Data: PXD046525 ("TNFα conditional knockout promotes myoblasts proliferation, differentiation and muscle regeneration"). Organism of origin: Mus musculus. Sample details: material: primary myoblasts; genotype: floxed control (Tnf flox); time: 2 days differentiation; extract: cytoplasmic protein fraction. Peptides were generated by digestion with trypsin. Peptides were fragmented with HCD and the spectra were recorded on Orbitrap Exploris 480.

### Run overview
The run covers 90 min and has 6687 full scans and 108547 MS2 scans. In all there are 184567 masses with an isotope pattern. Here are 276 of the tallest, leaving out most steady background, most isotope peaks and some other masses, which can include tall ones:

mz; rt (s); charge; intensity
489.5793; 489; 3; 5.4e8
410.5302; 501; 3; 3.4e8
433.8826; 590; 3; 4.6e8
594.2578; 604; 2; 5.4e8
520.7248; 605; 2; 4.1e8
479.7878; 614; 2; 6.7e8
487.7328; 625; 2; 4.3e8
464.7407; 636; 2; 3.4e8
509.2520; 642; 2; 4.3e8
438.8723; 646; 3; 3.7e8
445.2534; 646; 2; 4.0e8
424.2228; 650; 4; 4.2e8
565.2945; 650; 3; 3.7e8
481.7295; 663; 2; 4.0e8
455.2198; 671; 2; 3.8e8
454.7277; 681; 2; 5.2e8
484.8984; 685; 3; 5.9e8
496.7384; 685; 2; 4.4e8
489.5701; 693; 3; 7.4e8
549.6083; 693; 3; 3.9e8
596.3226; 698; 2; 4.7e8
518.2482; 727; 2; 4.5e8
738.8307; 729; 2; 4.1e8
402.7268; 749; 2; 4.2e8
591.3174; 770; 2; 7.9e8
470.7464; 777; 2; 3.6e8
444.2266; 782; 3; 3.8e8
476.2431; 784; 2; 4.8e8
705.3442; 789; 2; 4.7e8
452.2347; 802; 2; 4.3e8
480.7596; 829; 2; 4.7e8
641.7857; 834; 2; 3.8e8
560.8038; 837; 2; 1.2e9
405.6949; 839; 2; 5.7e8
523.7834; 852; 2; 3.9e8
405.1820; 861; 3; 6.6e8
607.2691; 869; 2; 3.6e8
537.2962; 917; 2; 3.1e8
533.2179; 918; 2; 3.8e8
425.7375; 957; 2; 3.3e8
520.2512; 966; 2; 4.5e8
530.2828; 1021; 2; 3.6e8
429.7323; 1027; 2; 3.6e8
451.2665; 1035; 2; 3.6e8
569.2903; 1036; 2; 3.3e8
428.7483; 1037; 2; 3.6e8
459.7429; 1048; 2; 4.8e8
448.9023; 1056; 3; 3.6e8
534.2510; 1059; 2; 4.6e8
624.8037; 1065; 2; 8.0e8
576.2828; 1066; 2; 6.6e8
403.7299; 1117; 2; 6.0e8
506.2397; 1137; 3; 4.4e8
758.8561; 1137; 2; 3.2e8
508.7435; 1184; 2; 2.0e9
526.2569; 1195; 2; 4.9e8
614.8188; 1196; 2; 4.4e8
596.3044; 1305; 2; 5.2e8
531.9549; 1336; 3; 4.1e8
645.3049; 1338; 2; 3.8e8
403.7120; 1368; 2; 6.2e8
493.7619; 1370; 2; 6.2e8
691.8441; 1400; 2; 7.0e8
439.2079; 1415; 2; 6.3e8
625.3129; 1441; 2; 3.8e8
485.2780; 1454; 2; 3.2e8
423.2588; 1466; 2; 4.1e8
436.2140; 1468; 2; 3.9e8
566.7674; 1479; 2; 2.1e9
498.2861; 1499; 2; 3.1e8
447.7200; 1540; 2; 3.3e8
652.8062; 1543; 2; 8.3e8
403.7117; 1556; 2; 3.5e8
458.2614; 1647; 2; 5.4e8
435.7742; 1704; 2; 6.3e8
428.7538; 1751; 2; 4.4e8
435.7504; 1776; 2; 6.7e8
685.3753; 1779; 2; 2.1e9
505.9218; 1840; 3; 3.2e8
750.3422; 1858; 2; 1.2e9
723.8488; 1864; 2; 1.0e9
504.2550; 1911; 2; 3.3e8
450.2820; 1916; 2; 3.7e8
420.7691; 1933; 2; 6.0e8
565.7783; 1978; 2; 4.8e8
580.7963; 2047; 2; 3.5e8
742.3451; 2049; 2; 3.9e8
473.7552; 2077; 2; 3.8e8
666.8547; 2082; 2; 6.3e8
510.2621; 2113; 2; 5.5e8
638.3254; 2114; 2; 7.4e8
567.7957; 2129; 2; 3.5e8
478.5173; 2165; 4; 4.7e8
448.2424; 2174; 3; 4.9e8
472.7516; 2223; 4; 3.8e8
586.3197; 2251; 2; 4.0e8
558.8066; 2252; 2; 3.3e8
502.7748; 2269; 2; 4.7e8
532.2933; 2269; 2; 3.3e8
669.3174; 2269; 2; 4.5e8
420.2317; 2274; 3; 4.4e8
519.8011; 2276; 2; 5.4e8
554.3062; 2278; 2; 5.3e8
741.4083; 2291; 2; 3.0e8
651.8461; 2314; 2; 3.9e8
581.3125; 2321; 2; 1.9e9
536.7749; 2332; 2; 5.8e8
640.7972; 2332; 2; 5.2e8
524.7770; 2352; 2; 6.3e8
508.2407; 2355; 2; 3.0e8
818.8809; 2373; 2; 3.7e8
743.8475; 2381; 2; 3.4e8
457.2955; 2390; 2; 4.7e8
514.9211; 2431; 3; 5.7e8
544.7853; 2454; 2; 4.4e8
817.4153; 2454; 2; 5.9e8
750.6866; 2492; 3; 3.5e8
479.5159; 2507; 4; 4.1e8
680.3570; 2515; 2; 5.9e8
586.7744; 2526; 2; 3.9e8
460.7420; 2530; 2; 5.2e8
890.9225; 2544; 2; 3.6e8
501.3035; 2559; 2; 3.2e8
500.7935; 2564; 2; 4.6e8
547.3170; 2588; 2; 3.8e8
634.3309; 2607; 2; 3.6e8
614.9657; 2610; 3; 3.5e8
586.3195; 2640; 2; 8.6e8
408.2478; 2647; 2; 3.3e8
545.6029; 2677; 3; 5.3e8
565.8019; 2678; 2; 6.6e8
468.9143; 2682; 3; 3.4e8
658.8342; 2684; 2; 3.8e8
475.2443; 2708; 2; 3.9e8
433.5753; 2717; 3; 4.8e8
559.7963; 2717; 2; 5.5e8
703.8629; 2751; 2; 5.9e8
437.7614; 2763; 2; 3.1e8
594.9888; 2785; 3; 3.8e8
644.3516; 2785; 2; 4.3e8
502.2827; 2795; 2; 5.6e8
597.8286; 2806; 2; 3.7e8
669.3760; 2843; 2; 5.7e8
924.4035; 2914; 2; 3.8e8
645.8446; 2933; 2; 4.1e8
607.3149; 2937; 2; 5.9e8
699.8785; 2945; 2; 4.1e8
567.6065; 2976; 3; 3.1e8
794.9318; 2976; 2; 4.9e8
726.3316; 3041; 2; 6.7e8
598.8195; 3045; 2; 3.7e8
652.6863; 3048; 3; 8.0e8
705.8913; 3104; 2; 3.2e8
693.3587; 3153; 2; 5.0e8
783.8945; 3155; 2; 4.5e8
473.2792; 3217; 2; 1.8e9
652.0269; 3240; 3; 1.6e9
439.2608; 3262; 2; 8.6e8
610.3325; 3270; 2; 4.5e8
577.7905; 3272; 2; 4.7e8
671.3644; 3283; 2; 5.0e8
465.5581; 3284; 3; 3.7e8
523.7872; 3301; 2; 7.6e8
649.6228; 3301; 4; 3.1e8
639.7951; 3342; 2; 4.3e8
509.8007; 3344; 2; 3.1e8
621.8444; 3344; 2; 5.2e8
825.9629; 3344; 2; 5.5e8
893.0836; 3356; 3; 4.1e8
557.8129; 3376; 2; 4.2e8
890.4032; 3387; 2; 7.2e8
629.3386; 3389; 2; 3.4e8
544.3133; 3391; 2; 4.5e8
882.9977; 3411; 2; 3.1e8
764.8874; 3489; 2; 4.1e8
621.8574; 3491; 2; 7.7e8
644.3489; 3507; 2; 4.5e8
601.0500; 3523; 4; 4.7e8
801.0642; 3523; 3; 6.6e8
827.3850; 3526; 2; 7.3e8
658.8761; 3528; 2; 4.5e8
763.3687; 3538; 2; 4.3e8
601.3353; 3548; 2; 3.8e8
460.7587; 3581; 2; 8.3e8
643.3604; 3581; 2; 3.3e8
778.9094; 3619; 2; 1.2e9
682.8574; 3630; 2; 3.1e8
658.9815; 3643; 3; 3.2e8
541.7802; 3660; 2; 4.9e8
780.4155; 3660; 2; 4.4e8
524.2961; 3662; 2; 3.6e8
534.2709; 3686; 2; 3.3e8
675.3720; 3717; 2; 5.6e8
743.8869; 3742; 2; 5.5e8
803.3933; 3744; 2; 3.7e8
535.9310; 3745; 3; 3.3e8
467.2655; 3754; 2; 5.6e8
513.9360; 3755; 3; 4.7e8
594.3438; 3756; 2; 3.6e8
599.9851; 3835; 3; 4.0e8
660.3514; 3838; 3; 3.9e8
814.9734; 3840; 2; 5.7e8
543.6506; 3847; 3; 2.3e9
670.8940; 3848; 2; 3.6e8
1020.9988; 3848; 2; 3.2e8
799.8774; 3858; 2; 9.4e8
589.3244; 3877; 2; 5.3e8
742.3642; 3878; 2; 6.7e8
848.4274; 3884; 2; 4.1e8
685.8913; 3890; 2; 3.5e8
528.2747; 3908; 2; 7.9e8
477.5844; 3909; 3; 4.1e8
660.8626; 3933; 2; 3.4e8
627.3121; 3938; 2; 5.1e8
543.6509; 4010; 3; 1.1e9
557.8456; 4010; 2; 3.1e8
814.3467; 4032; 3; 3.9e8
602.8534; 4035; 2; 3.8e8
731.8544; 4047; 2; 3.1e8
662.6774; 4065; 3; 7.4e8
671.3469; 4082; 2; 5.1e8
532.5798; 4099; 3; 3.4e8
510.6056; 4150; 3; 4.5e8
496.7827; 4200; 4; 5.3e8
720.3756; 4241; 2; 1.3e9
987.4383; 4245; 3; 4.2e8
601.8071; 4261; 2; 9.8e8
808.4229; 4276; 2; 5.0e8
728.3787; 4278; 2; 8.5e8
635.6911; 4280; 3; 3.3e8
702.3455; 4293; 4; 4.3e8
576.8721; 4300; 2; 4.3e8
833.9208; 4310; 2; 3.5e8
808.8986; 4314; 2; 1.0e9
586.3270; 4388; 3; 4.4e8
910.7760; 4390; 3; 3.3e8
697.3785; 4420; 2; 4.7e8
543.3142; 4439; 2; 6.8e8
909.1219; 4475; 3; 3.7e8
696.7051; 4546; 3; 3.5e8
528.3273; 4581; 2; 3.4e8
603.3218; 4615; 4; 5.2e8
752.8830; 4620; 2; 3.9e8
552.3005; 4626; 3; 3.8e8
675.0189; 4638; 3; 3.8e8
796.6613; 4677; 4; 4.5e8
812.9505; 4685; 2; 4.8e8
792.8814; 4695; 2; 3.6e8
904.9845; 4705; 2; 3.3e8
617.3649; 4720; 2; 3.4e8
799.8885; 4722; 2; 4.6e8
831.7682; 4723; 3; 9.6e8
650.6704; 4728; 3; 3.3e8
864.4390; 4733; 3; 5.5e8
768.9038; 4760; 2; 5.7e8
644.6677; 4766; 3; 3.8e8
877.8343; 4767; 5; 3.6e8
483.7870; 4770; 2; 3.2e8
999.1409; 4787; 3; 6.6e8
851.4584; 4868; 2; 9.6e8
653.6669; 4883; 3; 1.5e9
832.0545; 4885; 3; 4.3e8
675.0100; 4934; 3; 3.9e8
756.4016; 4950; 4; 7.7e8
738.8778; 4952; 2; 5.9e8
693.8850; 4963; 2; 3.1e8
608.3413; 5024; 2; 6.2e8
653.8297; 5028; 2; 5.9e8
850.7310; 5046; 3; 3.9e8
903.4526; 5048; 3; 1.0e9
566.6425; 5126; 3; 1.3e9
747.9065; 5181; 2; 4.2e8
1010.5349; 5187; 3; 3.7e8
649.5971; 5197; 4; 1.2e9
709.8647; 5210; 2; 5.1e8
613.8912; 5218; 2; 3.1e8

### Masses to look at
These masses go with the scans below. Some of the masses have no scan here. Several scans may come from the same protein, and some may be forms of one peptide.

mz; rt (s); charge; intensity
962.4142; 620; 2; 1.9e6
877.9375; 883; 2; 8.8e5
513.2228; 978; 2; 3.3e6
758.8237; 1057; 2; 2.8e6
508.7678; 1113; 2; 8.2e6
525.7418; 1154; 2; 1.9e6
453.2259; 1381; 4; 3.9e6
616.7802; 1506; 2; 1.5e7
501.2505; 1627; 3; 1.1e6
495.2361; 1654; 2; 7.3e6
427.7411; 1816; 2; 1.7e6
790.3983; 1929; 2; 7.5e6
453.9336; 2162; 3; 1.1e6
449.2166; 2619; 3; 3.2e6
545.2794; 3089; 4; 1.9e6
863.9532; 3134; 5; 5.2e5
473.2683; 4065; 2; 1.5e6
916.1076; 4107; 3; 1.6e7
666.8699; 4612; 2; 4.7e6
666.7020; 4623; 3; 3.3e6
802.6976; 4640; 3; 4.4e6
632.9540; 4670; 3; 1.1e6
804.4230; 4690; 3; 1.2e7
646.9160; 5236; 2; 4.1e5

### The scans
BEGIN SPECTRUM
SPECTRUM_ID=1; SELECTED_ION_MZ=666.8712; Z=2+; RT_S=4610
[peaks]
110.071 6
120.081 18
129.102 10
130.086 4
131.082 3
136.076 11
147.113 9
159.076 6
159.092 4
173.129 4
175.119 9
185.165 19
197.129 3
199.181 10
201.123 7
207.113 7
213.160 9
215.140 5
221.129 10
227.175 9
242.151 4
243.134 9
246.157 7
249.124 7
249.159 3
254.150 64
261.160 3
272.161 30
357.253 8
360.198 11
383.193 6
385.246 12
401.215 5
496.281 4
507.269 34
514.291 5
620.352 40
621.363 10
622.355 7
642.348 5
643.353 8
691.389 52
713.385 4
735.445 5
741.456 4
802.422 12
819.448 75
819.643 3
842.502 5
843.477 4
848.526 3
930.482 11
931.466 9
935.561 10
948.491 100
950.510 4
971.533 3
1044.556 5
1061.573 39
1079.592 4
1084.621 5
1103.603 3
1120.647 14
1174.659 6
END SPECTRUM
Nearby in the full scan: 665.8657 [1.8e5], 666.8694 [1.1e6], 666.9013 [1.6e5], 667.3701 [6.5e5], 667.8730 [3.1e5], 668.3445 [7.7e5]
Interpreted peaks: y1 175.119 | y2 246.157 | y3 360.198 | y4 507.269 | y5 620.352 | y6 691.389 | y7 819.448 | y8 948.491 | y9 1061.573 | y10 1174.659 | b2 159.076 | b3 272.161 | b4 385.246 | b5 514.291 | b6 642.348 | b7 713.385 | y7-17 802.422 | y8-18 930.482 | y8-17 931.466 | y9-17 1044.556 | b3-18 254.150 | b5-18 496.281 | a2 131.082 | a4 357.253 | internal SL-28 173.129 | internal LL-28 199.181 | internal SL 201.123 | internal LE-28 215.140 | internal LL 227.175 | internal LE 243.134 | internal LF 261.160 | imm(F) 120.081
Candidate: ASLLEQALFNAR (99%)
Source protein: Microtubule-actin cross-linking factor 1, isoforms 6/7 (Macf1, Q69ZZ9)
Probable second peptide in the scan: LVGQSIIAYLQK, charge 2, m/z 666.90; its peaks: y1 147.113 | b2 213.160 | y5 622.355 | y6 735.445 | y7 848.526 | y8 935.561

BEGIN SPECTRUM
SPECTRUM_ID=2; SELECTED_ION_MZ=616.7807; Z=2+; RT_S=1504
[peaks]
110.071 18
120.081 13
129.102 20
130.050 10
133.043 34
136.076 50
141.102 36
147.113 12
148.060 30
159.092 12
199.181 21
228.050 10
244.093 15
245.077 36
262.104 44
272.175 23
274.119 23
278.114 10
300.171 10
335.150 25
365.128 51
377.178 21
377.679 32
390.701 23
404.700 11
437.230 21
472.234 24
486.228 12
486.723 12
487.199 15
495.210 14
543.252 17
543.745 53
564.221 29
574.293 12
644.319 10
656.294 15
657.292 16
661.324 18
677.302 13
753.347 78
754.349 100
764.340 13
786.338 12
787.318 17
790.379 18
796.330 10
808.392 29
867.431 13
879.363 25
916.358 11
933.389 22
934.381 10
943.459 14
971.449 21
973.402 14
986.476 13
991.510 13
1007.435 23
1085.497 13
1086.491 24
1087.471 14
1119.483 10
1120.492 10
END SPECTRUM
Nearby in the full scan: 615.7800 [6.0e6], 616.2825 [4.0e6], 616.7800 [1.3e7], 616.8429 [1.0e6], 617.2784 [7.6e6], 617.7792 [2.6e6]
Interpreted peaks: y1 148.060 | y2 262.104 | y6 796.330 | y7 933.389 | y8 1119.483 | b2 300.171 | b3 437.230 | b4 574.293 | b5 661.324 | b6 808.392 | b6^2 404.700 | b7 971.449 | b7^2 486.228 | b8 1085.497 | b8^2 543.252 | y1-18 130.050 | y2-18 244.093 | y2-17 245.077 | y7-17 916.358 | b6-18 790.379 | a2 272.175 | a7 943.459 | imm(H) 110.071 | imm(F) 120.081 | imm(Y) 136.076 | imm(W) 159.092 | y8+i 1120.492
Candidate: IWHHSFYNE (99%)
Source protein: Actin, aortic smooth muscle (Acta2, P62737) (or a close relative)

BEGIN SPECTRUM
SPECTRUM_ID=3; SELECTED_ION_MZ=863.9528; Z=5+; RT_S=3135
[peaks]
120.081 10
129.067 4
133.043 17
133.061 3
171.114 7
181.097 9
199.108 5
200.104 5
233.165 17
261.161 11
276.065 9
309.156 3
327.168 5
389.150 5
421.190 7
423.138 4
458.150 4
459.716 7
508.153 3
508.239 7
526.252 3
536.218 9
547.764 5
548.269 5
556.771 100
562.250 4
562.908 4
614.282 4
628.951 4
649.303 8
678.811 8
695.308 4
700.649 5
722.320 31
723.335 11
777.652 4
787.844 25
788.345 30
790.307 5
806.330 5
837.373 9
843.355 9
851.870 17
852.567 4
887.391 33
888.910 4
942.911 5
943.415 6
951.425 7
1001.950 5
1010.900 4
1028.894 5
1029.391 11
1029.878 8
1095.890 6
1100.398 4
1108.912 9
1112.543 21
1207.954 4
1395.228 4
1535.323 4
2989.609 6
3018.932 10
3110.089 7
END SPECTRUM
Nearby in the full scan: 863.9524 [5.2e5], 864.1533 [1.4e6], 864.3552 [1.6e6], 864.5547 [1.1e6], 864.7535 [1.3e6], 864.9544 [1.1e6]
Interpreted peaks: y8^2 459.716 | y9^2 508.239 | y10 1112.543 | y10^2 556.771 | y11^2 614.282 | y12^2 678.811 | y13^2 722.320 | y14^2 787.844 | y15^2 851.870 | y16^2 887.391 | y17^2 951.425 | y18^2 1001.950 | y19^3 700.649 | b2 261.161 | b3 421.190 | b4 536.218 | b5 649.303 | b16^2 1028.894 | b17^2 1108.912 | b19^2 1207.954 | y10-18^2 547.764 | y15-17^2 843.355 | y17-17^2 942.911 | a2 233.165 | internal PT-28 171.114 | internal PT-18 181.097 | internal PT 199.108 | internal QA 200.104 | internal C(cam)D 276.065 | internal PTQ-18 309.156 | internal PTQ 327.168 | internal C(cam)DI 389.150 | imm(F) 120.081 | imm(C(cam)) 133.043 | y10-18^2+i 548.269 | y14^2+i 788.345 | y17-17^2+i 943.415 | b16^2+i 1029.391
Candidate: LFC(cam)DIC(cam)DC(cam)FDLHDTEDC(cam)PTQAQMSEDPPHSTHHGSR (90%)
Source protein: CAP-Gly domain-containing linker protein 1 (Clip1, Q922J3)

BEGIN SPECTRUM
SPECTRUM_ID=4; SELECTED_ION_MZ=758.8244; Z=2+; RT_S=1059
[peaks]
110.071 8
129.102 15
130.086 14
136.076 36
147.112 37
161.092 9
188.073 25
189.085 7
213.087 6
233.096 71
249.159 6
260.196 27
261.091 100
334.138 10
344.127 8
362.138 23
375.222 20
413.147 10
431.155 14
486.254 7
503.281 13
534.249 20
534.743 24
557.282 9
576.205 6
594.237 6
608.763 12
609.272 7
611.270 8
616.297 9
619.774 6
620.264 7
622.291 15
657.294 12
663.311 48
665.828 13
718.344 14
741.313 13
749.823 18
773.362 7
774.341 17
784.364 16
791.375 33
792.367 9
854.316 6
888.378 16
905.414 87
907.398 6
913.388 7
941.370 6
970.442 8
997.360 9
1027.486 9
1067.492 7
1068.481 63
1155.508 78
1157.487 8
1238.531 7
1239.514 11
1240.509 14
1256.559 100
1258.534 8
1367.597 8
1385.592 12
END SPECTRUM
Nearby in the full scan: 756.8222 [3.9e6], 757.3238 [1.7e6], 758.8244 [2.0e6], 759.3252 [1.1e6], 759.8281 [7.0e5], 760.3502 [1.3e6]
Interpreted peaks: y1 147.112 | y2 260.196 | y3 375.222 | y4 503.281 | y5 663.311 | y6 791.375 | y7 905.414 | y8 1068.481 | y8^2 534.743 | y9 1155.508 | y10 1256.559 | y11 1385.592 | b2 261.091 | b3 362.138 | y1-18 129.102 | y1-17 130.086 | y4-17 486.254 | y6-18 773.362 | y6-17 774.341 | y7-17 888.378 | y10-18 1238.531 | y10-17 1239.514 | y10-18^2 619.774 | y10-17^2 620.264 | y11-18 1367.597 | b3-18 344.127 | b4-18 431.155 | a2 233.096 | a3 334.138 | prec-18^2 749.823 | internal TS-28 161.092 | internal TS 189.085 | imm(Y) 136.076 | y10-17+i 1240.509
Candidate: METSYNQC(cam)QDLK (99%)
Source protein: CAP-Gly domain-containing linker protein 1 (Clip1, Q922J3)

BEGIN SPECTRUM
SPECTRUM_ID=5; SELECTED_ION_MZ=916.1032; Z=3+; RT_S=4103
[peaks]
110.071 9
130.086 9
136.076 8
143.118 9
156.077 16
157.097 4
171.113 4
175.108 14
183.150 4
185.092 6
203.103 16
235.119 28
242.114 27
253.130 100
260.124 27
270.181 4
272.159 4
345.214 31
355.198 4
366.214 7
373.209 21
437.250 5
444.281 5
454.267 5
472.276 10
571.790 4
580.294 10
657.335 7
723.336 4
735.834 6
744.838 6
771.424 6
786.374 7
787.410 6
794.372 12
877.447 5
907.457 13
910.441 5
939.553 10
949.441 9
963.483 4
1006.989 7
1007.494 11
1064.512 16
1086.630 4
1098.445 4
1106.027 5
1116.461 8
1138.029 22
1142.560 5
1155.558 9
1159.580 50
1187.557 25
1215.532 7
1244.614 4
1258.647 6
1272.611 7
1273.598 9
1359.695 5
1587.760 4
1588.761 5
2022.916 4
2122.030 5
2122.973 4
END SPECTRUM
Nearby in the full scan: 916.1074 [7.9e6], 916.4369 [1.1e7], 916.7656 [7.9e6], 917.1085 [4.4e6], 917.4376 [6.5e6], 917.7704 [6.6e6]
Interpreted peaks: -
Candidate: unassigned

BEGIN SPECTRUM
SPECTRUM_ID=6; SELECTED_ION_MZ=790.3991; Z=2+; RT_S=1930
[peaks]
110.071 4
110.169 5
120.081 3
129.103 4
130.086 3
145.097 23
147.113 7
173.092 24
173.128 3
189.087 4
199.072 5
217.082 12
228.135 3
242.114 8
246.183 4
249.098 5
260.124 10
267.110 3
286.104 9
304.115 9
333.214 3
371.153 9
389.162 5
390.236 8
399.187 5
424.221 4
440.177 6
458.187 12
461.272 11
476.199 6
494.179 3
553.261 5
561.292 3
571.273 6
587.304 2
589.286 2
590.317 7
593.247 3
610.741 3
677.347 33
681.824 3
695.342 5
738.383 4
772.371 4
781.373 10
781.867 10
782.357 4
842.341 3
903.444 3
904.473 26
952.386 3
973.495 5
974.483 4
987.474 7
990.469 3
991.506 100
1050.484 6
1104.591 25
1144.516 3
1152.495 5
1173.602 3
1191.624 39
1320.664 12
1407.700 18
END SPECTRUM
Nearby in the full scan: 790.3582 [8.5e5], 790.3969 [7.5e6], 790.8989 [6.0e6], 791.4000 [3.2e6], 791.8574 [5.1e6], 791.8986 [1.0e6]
Interpreted peaks: y1 147.113 | y2 246.183 | y3 333.214 | y4 390.236 | y5 461.272 | y6 590.317 | y7 677.347 | y9 904.473 | y10 991.506 | y11 1104.591 | y12 1191.624 | y13 1320.664 | y14 1407.700 | b2 173.092 | b3 260.124 | b5 476.199 | b6 589.286 | b9 903.444 | b10 990.469 | y1-18 129.103 | y1-17 130.086 | y10-18 973.495 | y10-17 974.483 | y12-18 1173.602 | y12-18^2 587.304 | y14-18^2 695.342 | b3-18 242.114 | b4-18 371.153 | b5-18 458.187 | b6-18 571.273 | a2 145.097 | a6 561.292 | internal SE-28 189.087 | internal SE-18 199.072 | internal SE 217.082 | internal NL 228.135 | internal SES-18 286.104 | internal SES 304.115
Candidate: TASESISNLSEAGSVK (99%)
Source protein: CAP-Gly domain-containing linker protein 1 (Clip1, Q922J3)

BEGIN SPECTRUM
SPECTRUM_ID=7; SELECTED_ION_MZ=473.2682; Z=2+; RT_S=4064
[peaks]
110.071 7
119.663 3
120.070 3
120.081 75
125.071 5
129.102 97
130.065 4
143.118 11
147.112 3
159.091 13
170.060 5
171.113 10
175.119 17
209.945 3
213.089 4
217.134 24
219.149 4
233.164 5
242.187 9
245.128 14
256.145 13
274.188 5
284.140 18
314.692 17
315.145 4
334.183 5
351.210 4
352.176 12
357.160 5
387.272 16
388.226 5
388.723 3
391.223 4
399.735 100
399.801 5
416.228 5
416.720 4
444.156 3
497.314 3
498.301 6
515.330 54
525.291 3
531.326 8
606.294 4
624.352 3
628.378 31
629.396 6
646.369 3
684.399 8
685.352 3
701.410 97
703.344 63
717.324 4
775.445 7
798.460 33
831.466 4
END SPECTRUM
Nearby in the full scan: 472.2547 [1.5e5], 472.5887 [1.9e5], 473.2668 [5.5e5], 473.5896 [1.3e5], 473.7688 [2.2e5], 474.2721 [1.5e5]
Interpreted peaks: y1 175.119 | y2 274.188 | y3 387.272 | y4 515.330 | y5 701.410 | y5^2 351.210 | y6 798.460 | y6^2 399.735 | b2 245.128 | y4-17 498.301 | y6-17^2 391.223 | a2 217.134 | internal PW-28 256.145 | internal PW 284.140 | internal WQ 315.145 | internal PWQLV 624.352 | imm(F) 120.081 | imm(W) 159.091
Candidate: FPWQLVR (99%)
Source protein: Stromelysin-3 (Mmp11, Q02853)

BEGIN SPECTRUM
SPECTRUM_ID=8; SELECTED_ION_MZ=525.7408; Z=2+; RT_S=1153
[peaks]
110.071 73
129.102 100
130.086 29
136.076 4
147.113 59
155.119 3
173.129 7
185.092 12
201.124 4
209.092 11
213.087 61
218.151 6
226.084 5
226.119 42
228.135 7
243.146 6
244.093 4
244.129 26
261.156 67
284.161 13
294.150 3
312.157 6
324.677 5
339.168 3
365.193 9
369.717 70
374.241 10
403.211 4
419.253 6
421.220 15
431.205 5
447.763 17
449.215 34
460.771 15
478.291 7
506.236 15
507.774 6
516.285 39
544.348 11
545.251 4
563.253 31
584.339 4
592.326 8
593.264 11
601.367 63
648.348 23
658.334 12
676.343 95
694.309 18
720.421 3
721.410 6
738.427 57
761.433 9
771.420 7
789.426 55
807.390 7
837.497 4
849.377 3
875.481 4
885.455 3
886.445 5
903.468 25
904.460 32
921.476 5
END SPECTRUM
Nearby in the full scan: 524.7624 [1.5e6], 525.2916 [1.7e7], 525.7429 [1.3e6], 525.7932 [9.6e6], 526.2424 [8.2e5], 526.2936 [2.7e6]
Interpreted peaks: y1 147.113 | y2 218.151 | y5 593.264 | y6 694.309 | y7 807.390 | b2 244.093 | y1-18 129.102 | y1-17 130.086 | y2-17 201.124 | b2-18 226.084 | b3-18 339.168
Candidate: ENLTDMEAK (90%)
Source protein: CAP-Gly domain-containing linker protein 1 (Clip1, Q922J3)

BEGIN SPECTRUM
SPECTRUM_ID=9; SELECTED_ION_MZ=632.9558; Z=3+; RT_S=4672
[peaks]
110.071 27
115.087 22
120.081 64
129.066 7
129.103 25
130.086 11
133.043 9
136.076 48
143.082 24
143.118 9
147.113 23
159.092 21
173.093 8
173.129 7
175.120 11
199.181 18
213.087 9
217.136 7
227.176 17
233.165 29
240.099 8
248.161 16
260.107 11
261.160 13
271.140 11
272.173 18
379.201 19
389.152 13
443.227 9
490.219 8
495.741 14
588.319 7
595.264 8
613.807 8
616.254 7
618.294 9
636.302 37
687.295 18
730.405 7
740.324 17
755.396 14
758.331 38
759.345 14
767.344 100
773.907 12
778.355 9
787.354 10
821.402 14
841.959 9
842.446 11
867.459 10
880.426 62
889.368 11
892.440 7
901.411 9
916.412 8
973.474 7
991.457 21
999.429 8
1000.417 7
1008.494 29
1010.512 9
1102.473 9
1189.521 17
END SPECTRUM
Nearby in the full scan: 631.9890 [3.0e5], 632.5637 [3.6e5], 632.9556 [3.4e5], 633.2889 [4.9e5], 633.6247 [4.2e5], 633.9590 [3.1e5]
Interpreted peaks: y1 147.113 | y2 248.161 | y3 379.201 | y5 636.302 | y6 767.344 | y7 880.426 | y8 1008.494 | b2 143.082 | b3 271.140 | b5 443.227 | b7 687.295 | b8 758.331 | b9 889.368 | y1-18 129.103 | y1-17 130.086 | y5-18 618.294 | y8-17 991.457 | y8-18^2 495.741 | b8-18 740.324 | b10-18 999.429 | a2 115.087 | internal TA 173.093 | internal MQ 260.107 | internal MEQ 389.152
Candidate: AAQTAEDAMQIMEQMTK (99%)
Source protein: CAP-Gly domain-containing linker protein 1 (Clip1, Q922J3)

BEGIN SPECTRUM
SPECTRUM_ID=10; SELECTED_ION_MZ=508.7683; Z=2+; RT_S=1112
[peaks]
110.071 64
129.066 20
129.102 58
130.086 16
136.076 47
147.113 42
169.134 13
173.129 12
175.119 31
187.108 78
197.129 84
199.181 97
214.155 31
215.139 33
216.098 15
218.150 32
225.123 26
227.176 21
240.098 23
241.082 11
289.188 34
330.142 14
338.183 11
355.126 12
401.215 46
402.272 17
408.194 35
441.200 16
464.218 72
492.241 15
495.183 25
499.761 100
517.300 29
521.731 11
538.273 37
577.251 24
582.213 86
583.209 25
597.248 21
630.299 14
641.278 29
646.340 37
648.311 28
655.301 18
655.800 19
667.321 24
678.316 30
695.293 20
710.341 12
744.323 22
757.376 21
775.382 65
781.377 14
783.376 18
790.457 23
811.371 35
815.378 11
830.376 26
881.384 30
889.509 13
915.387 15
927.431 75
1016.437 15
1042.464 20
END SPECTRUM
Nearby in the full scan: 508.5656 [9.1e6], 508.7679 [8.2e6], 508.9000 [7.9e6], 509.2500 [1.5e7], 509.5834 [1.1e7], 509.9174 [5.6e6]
Interpreted peaks: y1 147.113 | y2 218.150 | y3 289.188 | y4 402.272 | y5 517.300 | y6 646.340 | y7 775.382 | y1-18 129.102 | y1-17 130.086 | y7-18 757.376 | b2-17 225.123 | b5-18 597.248 | b6-18 710.341 | b7-18 781.377 | a2 214.155 | prec-18^2 499.761
Candidate: QLEEDIAAK (99%)
Source protein: Tropomyosin 1, alpha (Tpm1, F8WID5)
Probable second peptide in the scan: LIEQDPYEHPER, charge 3, m/z 509.25; its peaks: y1 175.119 | b2 227.176 | y3 401.215 | y4 538.273 | y6 830.376 | y7 927.431 | y8 1042.464

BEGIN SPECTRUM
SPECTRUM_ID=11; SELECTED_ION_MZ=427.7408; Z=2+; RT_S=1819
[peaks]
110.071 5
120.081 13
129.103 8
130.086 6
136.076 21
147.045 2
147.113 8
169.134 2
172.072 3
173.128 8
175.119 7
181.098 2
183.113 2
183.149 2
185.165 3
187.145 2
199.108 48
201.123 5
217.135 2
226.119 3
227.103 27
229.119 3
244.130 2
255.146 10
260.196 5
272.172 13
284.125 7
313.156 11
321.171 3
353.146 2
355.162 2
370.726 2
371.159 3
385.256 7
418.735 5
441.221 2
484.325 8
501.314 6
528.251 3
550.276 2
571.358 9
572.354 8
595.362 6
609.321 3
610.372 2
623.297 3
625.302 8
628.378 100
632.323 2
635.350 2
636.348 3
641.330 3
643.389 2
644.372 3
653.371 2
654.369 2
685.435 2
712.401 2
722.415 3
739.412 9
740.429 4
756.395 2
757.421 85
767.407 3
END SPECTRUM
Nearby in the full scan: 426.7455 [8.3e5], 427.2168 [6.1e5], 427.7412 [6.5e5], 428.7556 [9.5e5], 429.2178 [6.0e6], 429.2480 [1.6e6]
Interpreted peaks: y1 175.119 | y2 272.172 | y3 385.256 | y4 484.325 | y5 571.358 | y6 628.378 | y7 757.421 | b2 227.103 | b3 284.125 | b4 371.159 | y2-17 255.146 | y6-18 610.372 | y7-18 739.412 | b4-18 353.146 | a2 199.108 | prec-18^2 418.735 | internal GSV-18 226.119 | internal GSV 244.130
Candidate: PEGSVIPR (99%)
Source protein: Nicotinamide phosphoribosyltransferase (Nampt, Q99KQ4)

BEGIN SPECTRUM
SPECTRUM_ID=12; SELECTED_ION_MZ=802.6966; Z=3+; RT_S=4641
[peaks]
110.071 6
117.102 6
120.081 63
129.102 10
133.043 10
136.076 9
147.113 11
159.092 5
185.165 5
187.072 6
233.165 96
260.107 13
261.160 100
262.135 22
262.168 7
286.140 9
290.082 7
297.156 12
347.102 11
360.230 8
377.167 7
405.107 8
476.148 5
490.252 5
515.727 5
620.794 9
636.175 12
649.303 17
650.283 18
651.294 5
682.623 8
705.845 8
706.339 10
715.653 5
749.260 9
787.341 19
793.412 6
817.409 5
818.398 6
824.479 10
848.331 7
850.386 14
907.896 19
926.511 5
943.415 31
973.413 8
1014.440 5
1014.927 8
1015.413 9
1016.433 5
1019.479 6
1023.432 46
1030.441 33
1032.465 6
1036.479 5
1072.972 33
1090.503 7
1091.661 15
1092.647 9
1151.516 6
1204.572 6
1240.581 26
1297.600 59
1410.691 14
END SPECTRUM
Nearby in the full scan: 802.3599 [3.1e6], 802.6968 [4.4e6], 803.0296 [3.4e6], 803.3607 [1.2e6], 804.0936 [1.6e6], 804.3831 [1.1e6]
Interpreted peaks: -
Candidate: no peptide assigned

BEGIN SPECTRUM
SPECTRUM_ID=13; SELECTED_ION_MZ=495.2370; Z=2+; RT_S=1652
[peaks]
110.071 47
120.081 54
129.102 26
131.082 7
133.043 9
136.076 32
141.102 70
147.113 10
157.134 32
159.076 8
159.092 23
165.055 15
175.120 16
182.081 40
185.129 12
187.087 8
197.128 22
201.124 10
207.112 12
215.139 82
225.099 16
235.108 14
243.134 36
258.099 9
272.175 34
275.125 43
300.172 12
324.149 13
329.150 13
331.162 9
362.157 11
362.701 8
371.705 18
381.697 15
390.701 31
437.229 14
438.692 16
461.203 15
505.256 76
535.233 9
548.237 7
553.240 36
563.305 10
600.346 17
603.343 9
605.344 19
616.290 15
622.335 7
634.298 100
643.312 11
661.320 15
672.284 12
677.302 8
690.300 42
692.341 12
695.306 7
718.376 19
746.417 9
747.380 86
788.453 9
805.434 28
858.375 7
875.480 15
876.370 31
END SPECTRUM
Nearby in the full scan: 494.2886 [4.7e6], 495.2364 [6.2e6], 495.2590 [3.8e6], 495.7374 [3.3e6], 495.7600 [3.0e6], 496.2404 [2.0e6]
Compared with scan 2, the neutral mass is about 243.09 Da lighter. Recurring here: that scan's b2, b3 and b5. Shifted by that mass: scan 2's y6 to 553.240 (y4 here), y7 to 690.300 (y5 here).
Interpreted peaks: y1 182.081 | y2 329.150 | y4 553.240 | y5 690.300 | y6 876.370 | y6^2 438.692 | b2 300.172 | b3 437.229 | b5 661.320 | b5^2 331.162 | y4-18 535.233 | y5-18 672.284 | y6-18 858.375 | b5-18 643.312 | a2 272.175 | internal HHS 362.157 | internal WHH 461.203 | internal WHHS 548.237 | imm(H) 110.071 | imm(F) 120.081 | imm(Y) 136.076 | imm(W) 159.092
Candidate: IWHHSFY (95%)
Source protein: Actin, aortic smooth muscle (Acta2, P62737) (or a close relative)

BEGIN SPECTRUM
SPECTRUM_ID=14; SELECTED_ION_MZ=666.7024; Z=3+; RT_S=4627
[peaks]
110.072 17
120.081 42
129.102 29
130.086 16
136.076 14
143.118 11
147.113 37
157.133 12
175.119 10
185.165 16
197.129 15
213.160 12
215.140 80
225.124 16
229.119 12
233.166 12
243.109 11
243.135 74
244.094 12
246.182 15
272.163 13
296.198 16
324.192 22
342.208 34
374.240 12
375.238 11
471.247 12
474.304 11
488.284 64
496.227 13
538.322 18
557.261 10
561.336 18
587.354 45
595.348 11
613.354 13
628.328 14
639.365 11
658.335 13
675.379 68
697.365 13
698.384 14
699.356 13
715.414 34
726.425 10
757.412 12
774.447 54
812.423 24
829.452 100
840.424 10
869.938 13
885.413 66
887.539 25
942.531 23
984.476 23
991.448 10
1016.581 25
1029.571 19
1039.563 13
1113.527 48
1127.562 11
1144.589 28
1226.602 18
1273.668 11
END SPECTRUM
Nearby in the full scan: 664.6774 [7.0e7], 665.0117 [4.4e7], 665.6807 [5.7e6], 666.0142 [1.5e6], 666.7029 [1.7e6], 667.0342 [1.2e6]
Interpreted peaks: y1 147.113 | y2 246.182 | y3 374.240 | y4 488.284 | y5 587.354 | y6 715.414 | y7 829.452 | y8 942.531 | y9 1029.571 | y10 1144.589 | b2 243.135 | b3 342.208 | b6 613.354 | y1-18 129.102 | y1-17 130.086 | y6-17 698.384 | y7-17 812.423 | y10-17 1127.562 | y11-17^2 628.328 | b2-18 225.124 | b3-18 324.192 | b5-18 538.322 | b6-18 595.348 | a2 215.140 | internal LV-28 185.165 | internal LV 213.160 | internal NQ 243.109 | internal QD 244.094 | internal LTG 272.163
Candidate: ELVLTGLQDSLNQVNQVK (99%)
Source protein: CAP-Gly domain-containing linker protein 1 (Clip1, Q922J3)

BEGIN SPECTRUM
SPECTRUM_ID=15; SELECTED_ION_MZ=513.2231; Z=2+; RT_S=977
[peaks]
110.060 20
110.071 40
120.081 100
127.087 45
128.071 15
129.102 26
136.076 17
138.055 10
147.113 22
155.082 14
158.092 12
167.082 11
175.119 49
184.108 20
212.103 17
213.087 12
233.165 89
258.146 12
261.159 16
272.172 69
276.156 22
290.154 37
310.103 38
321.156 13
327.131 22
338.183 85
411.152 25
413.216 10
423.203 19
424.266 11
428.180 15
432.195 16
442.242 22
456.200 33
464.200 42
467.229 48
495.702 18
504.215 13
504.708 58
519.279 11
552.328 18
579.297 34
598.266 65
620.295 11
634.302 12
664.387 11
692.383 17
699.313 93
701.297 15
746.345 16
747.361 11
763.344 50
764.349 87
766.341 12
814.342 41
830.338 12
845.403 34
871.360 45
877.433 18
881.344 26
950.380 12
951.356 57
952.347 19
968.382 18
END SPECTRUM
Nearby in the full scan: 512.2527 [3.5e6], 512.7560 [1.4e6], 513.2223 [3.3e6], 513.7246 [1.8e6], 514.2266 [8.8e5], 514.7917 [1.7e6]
Interpreted peaks: -
Candidate: unassigned

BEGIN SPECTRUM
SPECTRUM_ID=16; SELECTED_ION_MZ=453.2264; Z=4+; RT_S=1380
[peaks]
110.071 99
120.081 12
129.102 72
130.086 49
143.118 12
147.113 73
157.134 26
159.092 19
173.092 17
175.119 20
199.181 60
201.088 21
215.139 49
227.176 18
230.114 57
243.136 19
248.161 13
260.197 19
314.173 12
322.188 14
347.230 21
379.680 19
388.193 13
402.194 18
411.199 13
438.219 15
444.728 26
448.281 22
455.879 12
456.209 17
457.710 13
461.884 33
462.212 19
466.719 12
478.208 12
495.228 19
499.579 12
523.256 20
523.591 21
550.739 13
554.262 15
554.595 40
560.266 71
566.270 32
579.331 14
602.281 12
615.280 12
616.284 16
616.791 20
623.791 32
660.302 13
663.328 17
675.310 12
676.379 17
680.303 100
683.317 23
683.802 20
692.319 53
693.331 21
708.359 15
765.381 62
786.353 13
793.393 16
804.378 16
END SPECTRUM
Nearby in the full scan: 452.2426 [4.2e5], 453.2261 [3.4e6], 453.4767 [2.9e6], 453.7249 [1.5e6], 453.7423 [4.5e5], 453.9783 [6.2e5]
Interpreted peaks: y1 147.113 | y2 260.197 | y3 347.230 | y4 448.281 | y6 708.359 | y7 765.381 | y11^2 623.791 | y12^2 692.319 | y12^3 461.884 | y13^3 499.579 | y15^3 566.270 | b2 243.136 | b3 314.173 | b9^2 523.256 | b11^2 616.284 | b11^3 411.199 | y1-18 129.102 | y1-17 130.086 | y8-18^2 438.219 | y11-17^2 615.280 | y12-18^2 683.317 | y12-17^2 683.802 | a2 215.139 | internal EA-28 173.092 | internal EA 201.088 | internal AIH 322.188 | imm(H) 110.071 | b11^2+i 616.791
Candidate: LEAIHTDHQGEMTSLK (99%)
Source protein: CAP-Gly domain-containing linker protein 1 (Clip1, Q922J3)

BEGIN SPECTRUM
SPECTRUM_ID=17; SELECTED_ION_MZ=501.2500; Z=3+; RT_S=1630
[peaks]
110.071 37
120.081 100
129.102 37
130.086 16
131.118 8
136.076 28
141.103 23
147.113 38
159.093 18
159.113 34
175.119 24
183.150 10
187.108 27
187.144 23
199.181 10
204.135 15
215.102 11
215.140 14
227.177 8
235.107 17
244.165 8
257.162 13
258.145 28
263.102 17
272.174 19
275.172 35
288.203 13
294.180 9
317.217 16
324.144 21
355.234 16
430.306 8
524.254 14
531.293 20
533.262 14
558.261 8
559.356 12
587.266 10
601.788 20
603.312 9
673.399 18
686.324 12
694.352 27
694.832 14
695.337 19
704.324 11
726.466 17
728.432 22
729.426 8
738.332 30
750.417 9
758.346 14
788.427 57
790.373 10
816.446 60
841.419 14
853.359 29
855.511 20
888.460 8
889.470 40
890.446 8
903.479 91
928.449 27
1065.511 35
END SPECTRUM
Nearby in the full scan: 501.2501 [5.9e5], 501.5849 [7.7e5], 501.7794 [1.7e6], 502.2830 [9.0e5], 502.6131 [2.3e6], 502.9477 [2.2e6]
Relative to scan 13, this peptide measures about 512.27 Da heavier. Shifted by that mass, divided by the ion's charge: that scan's y1 to 694.352 (y5 here), y2 to 841.419 (y6 here), y4 to 1065.511 (y8 here), y6^2 to 694.832 (y10^2 here).
Interpreted peaks: y1 175.119 | y2 288.203 | y4 531.293 | y5 694.352 | y6 841.419 | y7 928.449 | y8 1065.511 | y8^2 533.262 | y9^2 601.788 | y10^2 694.832 | y8-18^2 524.254 | b6-18 790.373 | a2 272.174 | imm(H) 110.071 | imm(F) 120.081 | imm(Y) 136.076 | imm(W) 159.093 | y10^2+i 695.337
Candidate: IWHHSFYNELR (99%)
Source protein: Actin, aortic smooth muscle (Acta2, P62737) (or a close relative)

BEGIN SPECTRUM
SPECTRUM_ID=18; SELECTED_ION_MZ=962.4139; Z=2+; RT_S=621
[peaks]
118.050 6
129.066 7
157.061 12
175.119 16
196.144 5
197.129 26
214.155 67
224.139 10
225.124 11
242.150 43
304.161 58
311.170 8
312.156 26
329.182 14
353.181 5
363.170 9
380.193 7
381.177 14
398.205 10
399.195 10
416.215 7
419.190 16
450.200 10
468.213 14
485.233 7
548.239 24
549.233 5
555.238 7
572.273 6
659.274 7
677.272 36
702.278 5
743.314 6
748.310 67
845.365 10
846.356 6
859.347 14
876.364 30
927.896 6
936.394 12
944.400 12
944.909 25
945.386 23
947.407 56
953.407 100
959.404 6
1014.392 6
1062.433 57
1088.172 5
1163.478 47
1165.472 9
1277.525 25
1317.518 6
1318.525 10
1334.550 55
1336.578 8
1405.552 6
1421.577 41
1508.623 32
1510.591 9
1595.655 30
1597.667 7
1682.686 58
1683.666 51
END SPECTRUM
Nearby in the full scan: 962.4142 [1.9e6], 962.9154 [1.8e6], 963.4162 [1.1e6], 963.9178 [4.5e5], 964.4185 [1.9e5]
Interpreted peaks: y1 175.119 | y2 304.161 | y3 419.190 | y4 548.239 | y5 677.272 | y6 748.310 | y7 876.364 | y8 947.407 | y9 1062.433 | y10 1163.478 | y11 1277.525 | y12 1334.550 | y13 1421.577 | y14 1508.623 | y15 1595.655 | y16 1682.686 | b2 242.150 | b3 329.182 | b4 416.215 | y7-17 859.347 | y12-17 1317.518 | y13-18^2 702.278 | b2-18 224.139 | b2-17 225.124 | b3-18 311.170 | b3-17 312.156 | b4-18 398.205 | b5-18 485.233 | b6-18 572.273 | b9-17 845.365 | b10-18 959.404 | a2 214.155 | prec-18^2 953.407 | y12-17+i 1318.525
Candidate: QLSSSSGNTDAQAEEDER (99%)
Source protein: CAP-Gly domain-containing linker protein 1 (Clip1, Q922J3)

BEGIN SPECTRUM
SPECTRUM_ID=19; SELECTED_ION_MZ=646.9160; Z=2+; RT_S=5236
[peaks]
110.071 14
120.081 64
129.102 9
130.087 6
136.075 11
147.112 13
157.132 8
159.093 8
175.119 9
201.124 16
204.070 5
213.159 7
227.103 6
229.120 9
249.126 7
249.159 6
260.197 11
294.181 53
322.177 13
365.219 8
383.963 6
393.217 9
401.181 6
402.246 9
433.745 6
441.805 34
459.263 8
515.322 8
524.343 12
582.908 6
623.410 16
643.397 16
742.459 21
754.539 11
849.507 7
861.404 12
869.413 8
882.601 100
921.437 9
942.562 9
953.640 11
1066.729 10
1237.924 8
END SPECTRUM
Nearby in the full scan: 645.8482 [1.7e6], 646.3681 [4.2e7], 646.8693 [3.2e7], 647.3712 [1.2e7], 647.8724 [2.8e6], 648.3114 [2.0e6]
Interpreted peaks: y1 147.112 | y2 260.197 | y8 882.601 | y8^2 441.805 | y9 953.640 | y10 1066.729 | b2 227.103 | y1-18 129.102 | y1-17 130.087 | b3-18 322.177 | b4-18 393.217 | internal PSLLL 524.343 | internal PSLLLV 623.410
Candidate: EPLAPSLLLVLK (90%)
Source protein: Inositol hexakisphosphate and diphosphoinositol-pentakisphosphate kinase 1 (Ppip5k1, A2ARP1)

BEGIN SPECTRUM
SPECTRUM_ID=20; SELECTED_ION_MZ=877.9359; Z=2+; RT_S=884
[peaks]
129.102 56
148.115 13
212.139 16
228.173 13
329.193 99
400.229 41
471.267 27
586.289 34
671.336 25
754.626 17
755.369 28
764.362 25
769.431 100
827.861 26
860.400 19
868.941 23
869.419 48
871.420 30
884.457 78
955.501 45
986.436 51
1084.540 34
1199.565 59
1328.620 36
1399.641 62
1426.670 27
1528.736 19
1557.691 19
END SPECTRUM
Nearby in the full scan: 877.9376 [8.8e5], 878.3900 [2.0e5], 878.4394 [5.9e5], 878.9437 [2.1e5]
Interpreted peaks: y3 329.193 | y4 400.229 | y5 471.267 | y8 769.431 | y9 884.457 | y10 955.501 | y11 1084.540 | y12 1199.565 | y13 1328.620 | y14 1399.641 | y15^2 764.362 | b2 228.173 | b6 671.336 | b8 871.420 | b9 986.436 | b14 1426.670 | prec-18^2 868.941 | prec-17^2 869.419
Candidate: KVQAEDEAN(deam)GLQAAPGR (99%)
Source protein: CAP-Gly domain-containing linker protein 1 (Clip1, Q922J3)

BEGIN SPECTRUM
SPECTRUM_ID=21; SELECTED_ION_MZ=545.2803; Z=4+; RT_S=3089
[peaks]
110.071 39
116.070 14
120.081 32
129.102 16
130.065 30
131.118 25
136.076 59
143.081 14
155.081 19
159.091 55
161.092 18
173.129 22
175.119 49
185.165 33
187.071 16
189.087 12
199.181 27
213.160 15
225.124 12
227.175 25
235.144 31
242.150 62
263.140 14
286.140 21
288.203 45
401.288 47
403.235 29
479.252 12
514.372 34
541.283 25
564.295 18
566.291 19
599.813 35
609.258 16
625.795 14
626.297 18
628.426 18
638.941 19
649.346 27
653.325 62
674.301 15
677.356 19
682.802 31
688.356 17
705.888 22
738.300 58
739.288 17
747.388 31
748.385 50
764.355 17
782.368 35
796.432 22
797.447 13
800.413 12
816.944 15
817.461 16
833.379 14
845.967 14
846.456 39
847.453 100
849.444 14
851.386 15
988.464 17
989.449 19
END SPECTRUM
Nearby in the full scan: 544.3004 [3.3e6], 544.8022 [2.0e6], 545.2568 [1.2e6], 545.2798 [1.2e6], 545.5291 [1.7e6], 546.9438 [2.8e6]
Interpreted peaks: y1 175.119 | y2 288.203 | y3 401.288 | y4 514.372 | b2 213.160 | b10^2 625.795 | b11-17^2 674.301 | a2 185.165 | imm(H) 110.071 | imm(F) 120.081 | imm(Y) 136.076 | imm(W) 159.091 | b10^2+i 626.297
Candidate: IVHHYFDHNSNWNLLIR (99%)
Source protein: Coiled-coil domain-containing protein 134 (Ccdc134, Q8C7V8)

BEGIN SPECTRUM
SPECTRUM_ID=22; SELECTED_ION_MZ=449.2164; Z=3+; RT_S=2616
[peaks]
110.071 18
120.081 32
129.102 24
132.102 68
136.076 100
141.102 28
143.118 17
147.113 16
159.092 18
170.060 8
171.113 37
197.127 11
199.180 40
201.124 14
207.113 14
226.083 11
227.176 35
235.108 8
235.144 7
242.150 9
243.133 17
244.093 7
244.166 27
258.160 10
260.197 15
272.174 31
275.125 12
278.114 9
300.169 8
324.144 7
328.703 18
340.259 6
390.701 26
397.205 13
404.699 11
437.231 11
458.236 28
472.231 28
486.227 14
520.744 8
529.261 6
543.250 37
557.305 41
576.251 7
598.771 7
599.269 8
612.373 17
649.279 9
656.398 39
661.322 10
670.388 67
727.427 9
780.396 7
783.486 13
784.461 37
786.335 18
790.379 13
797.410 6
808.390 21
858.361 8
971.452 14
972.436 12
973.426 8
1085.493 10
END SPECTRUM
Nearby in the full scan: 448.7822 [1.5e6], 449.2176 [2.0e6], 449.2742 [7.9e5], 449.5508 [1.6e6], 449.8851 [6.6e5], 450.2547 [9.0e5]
Relative to scan 2, this peptide measures about 113.08 Da heavier. The peaks in common include that scan's b3, b5, b6, b6^2, b7, b7^2, b8 and b8^2.
Interpreted peaks: y1 132.102 | b2 300.169 | b3 437.231 | b5 661.322 | b6 808.390 | b6^2 404.699 | b7 971.452 | b7^2 486.227 | b8 1085.493 | b8^2 543.250 | y2-18 243.133 | b6-18 790.379 | b9-18^2 598.771 | a2 272.174 | a6 780.396 | imm(H) 110.071 | imm(F) 120.081 | imm(Y) 136.076 | imm(W) 159.092 | b9-18^2+i 599.269
Candidate: IWHHSFYNEL (99%)
Source protein: Actin, aortic smooth muscle (Acta2, P62737) (or a close relative)

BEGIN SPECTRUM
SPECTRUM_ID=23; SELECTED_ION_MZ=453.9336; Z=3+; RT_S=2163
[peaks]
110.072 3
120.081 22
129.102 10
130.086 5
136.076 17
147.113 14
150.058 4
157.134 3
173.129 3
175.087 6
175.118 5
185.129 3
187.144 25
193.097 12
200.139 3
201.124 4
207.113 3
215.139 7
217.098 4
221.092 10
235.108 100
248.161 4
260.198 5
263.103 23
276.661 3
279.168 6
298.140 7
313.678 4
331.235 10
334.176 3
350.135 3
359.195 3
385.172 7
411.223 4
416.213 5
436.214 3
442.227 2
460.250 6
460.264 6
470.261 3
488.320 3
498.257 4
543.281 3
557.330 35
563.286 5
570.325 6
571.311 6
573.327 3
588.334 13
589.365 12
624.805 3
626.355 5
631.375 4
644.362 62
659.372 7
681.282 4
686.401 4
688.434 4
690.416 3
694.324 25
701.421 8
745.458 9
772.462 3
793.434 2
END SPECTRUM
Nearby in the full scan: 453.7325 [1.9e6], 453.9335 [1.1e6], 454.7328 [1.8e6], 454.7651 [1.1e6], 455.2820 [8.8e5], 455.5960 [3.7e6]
Interpreted peaks: -
Candidate: no reliable match

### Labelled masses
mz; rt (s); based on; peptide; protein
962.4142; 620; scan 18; QLSSSSGNTDAQAEEDER; Clip1
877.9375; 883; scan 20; KVQAEDEAN(deam)GLQAAPGR; Clip1
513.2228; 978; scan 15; unlabelled; -
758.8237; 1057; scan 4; METSYNQC(cam)QDLK; Clip1
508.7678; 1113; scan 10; QLEEDIAAK; Tpm1
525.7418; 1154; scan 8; ENLTDMEAK; Clip1
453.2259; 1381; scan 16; LEAIHTDHQGEMTSLK; Clip1
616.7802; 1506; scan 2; IWHHSFYNE; Acta2 (or a close relative)
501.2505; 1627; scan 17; IWHHSFYNELR; Acta2 (or a close relative)
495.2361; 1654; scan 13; IWHHSFY; Acta2 (or a close relative)
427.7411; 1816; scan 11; PEGSVIPR; Nampt
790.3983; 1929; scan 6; TASESISNLSEAGSVK; Clip1
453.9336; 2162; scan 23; unlabelled; -
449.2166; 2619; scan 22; IWHHSFYNEL; Acta2 (or a close relative)
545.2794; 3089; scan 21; IVHHYFDHNSNWNLLIR; Ccdc134
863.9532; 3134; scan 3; LFC(cam)DIC(cam)DC(cam)FDLHDTEDC(cam)PTQAQMSEDPPHSTHHGSR; Clip1
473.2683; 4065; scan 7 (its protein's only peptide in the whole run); FPWQLVR; Mmp11 (rests on one peptide)
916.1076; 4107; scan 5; unlabelled; -
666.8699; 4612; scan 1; ASLLEQALFNAR; Macf1
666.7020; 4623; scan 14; ELVLTGLQDSLNQVNQVK; Clip1
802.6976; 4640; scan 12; unlabelled; -
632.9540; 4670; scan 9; AAQTAEDAMQIMEQMTK; Clip1
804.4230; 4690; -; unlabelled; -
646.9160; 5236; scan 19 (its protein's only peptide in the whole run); EPLAPSLLLVLK; Ppip5k1 (rests on one peptide)

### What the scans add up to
- Scans 2, 13, 17 and 22: 4 peptides of Actin, aortic smooth muscle (Acta2, P62737). These scans cover residues 87-97 of its 377 residues. Each could also come from a close relative.
- Scans 3, 4, 6, 8, 9, 14, 16, 18 and 20: 9 peptides of CAP-Gly domain-containing linker protein 1 (Clip1, Q922J3). These scans cover residues 127-143, 190-205, 512-527, 782-799, 853-861, 968-979, 1037-1053, 1253-1270 and 1330-1365 of its 1391 residues.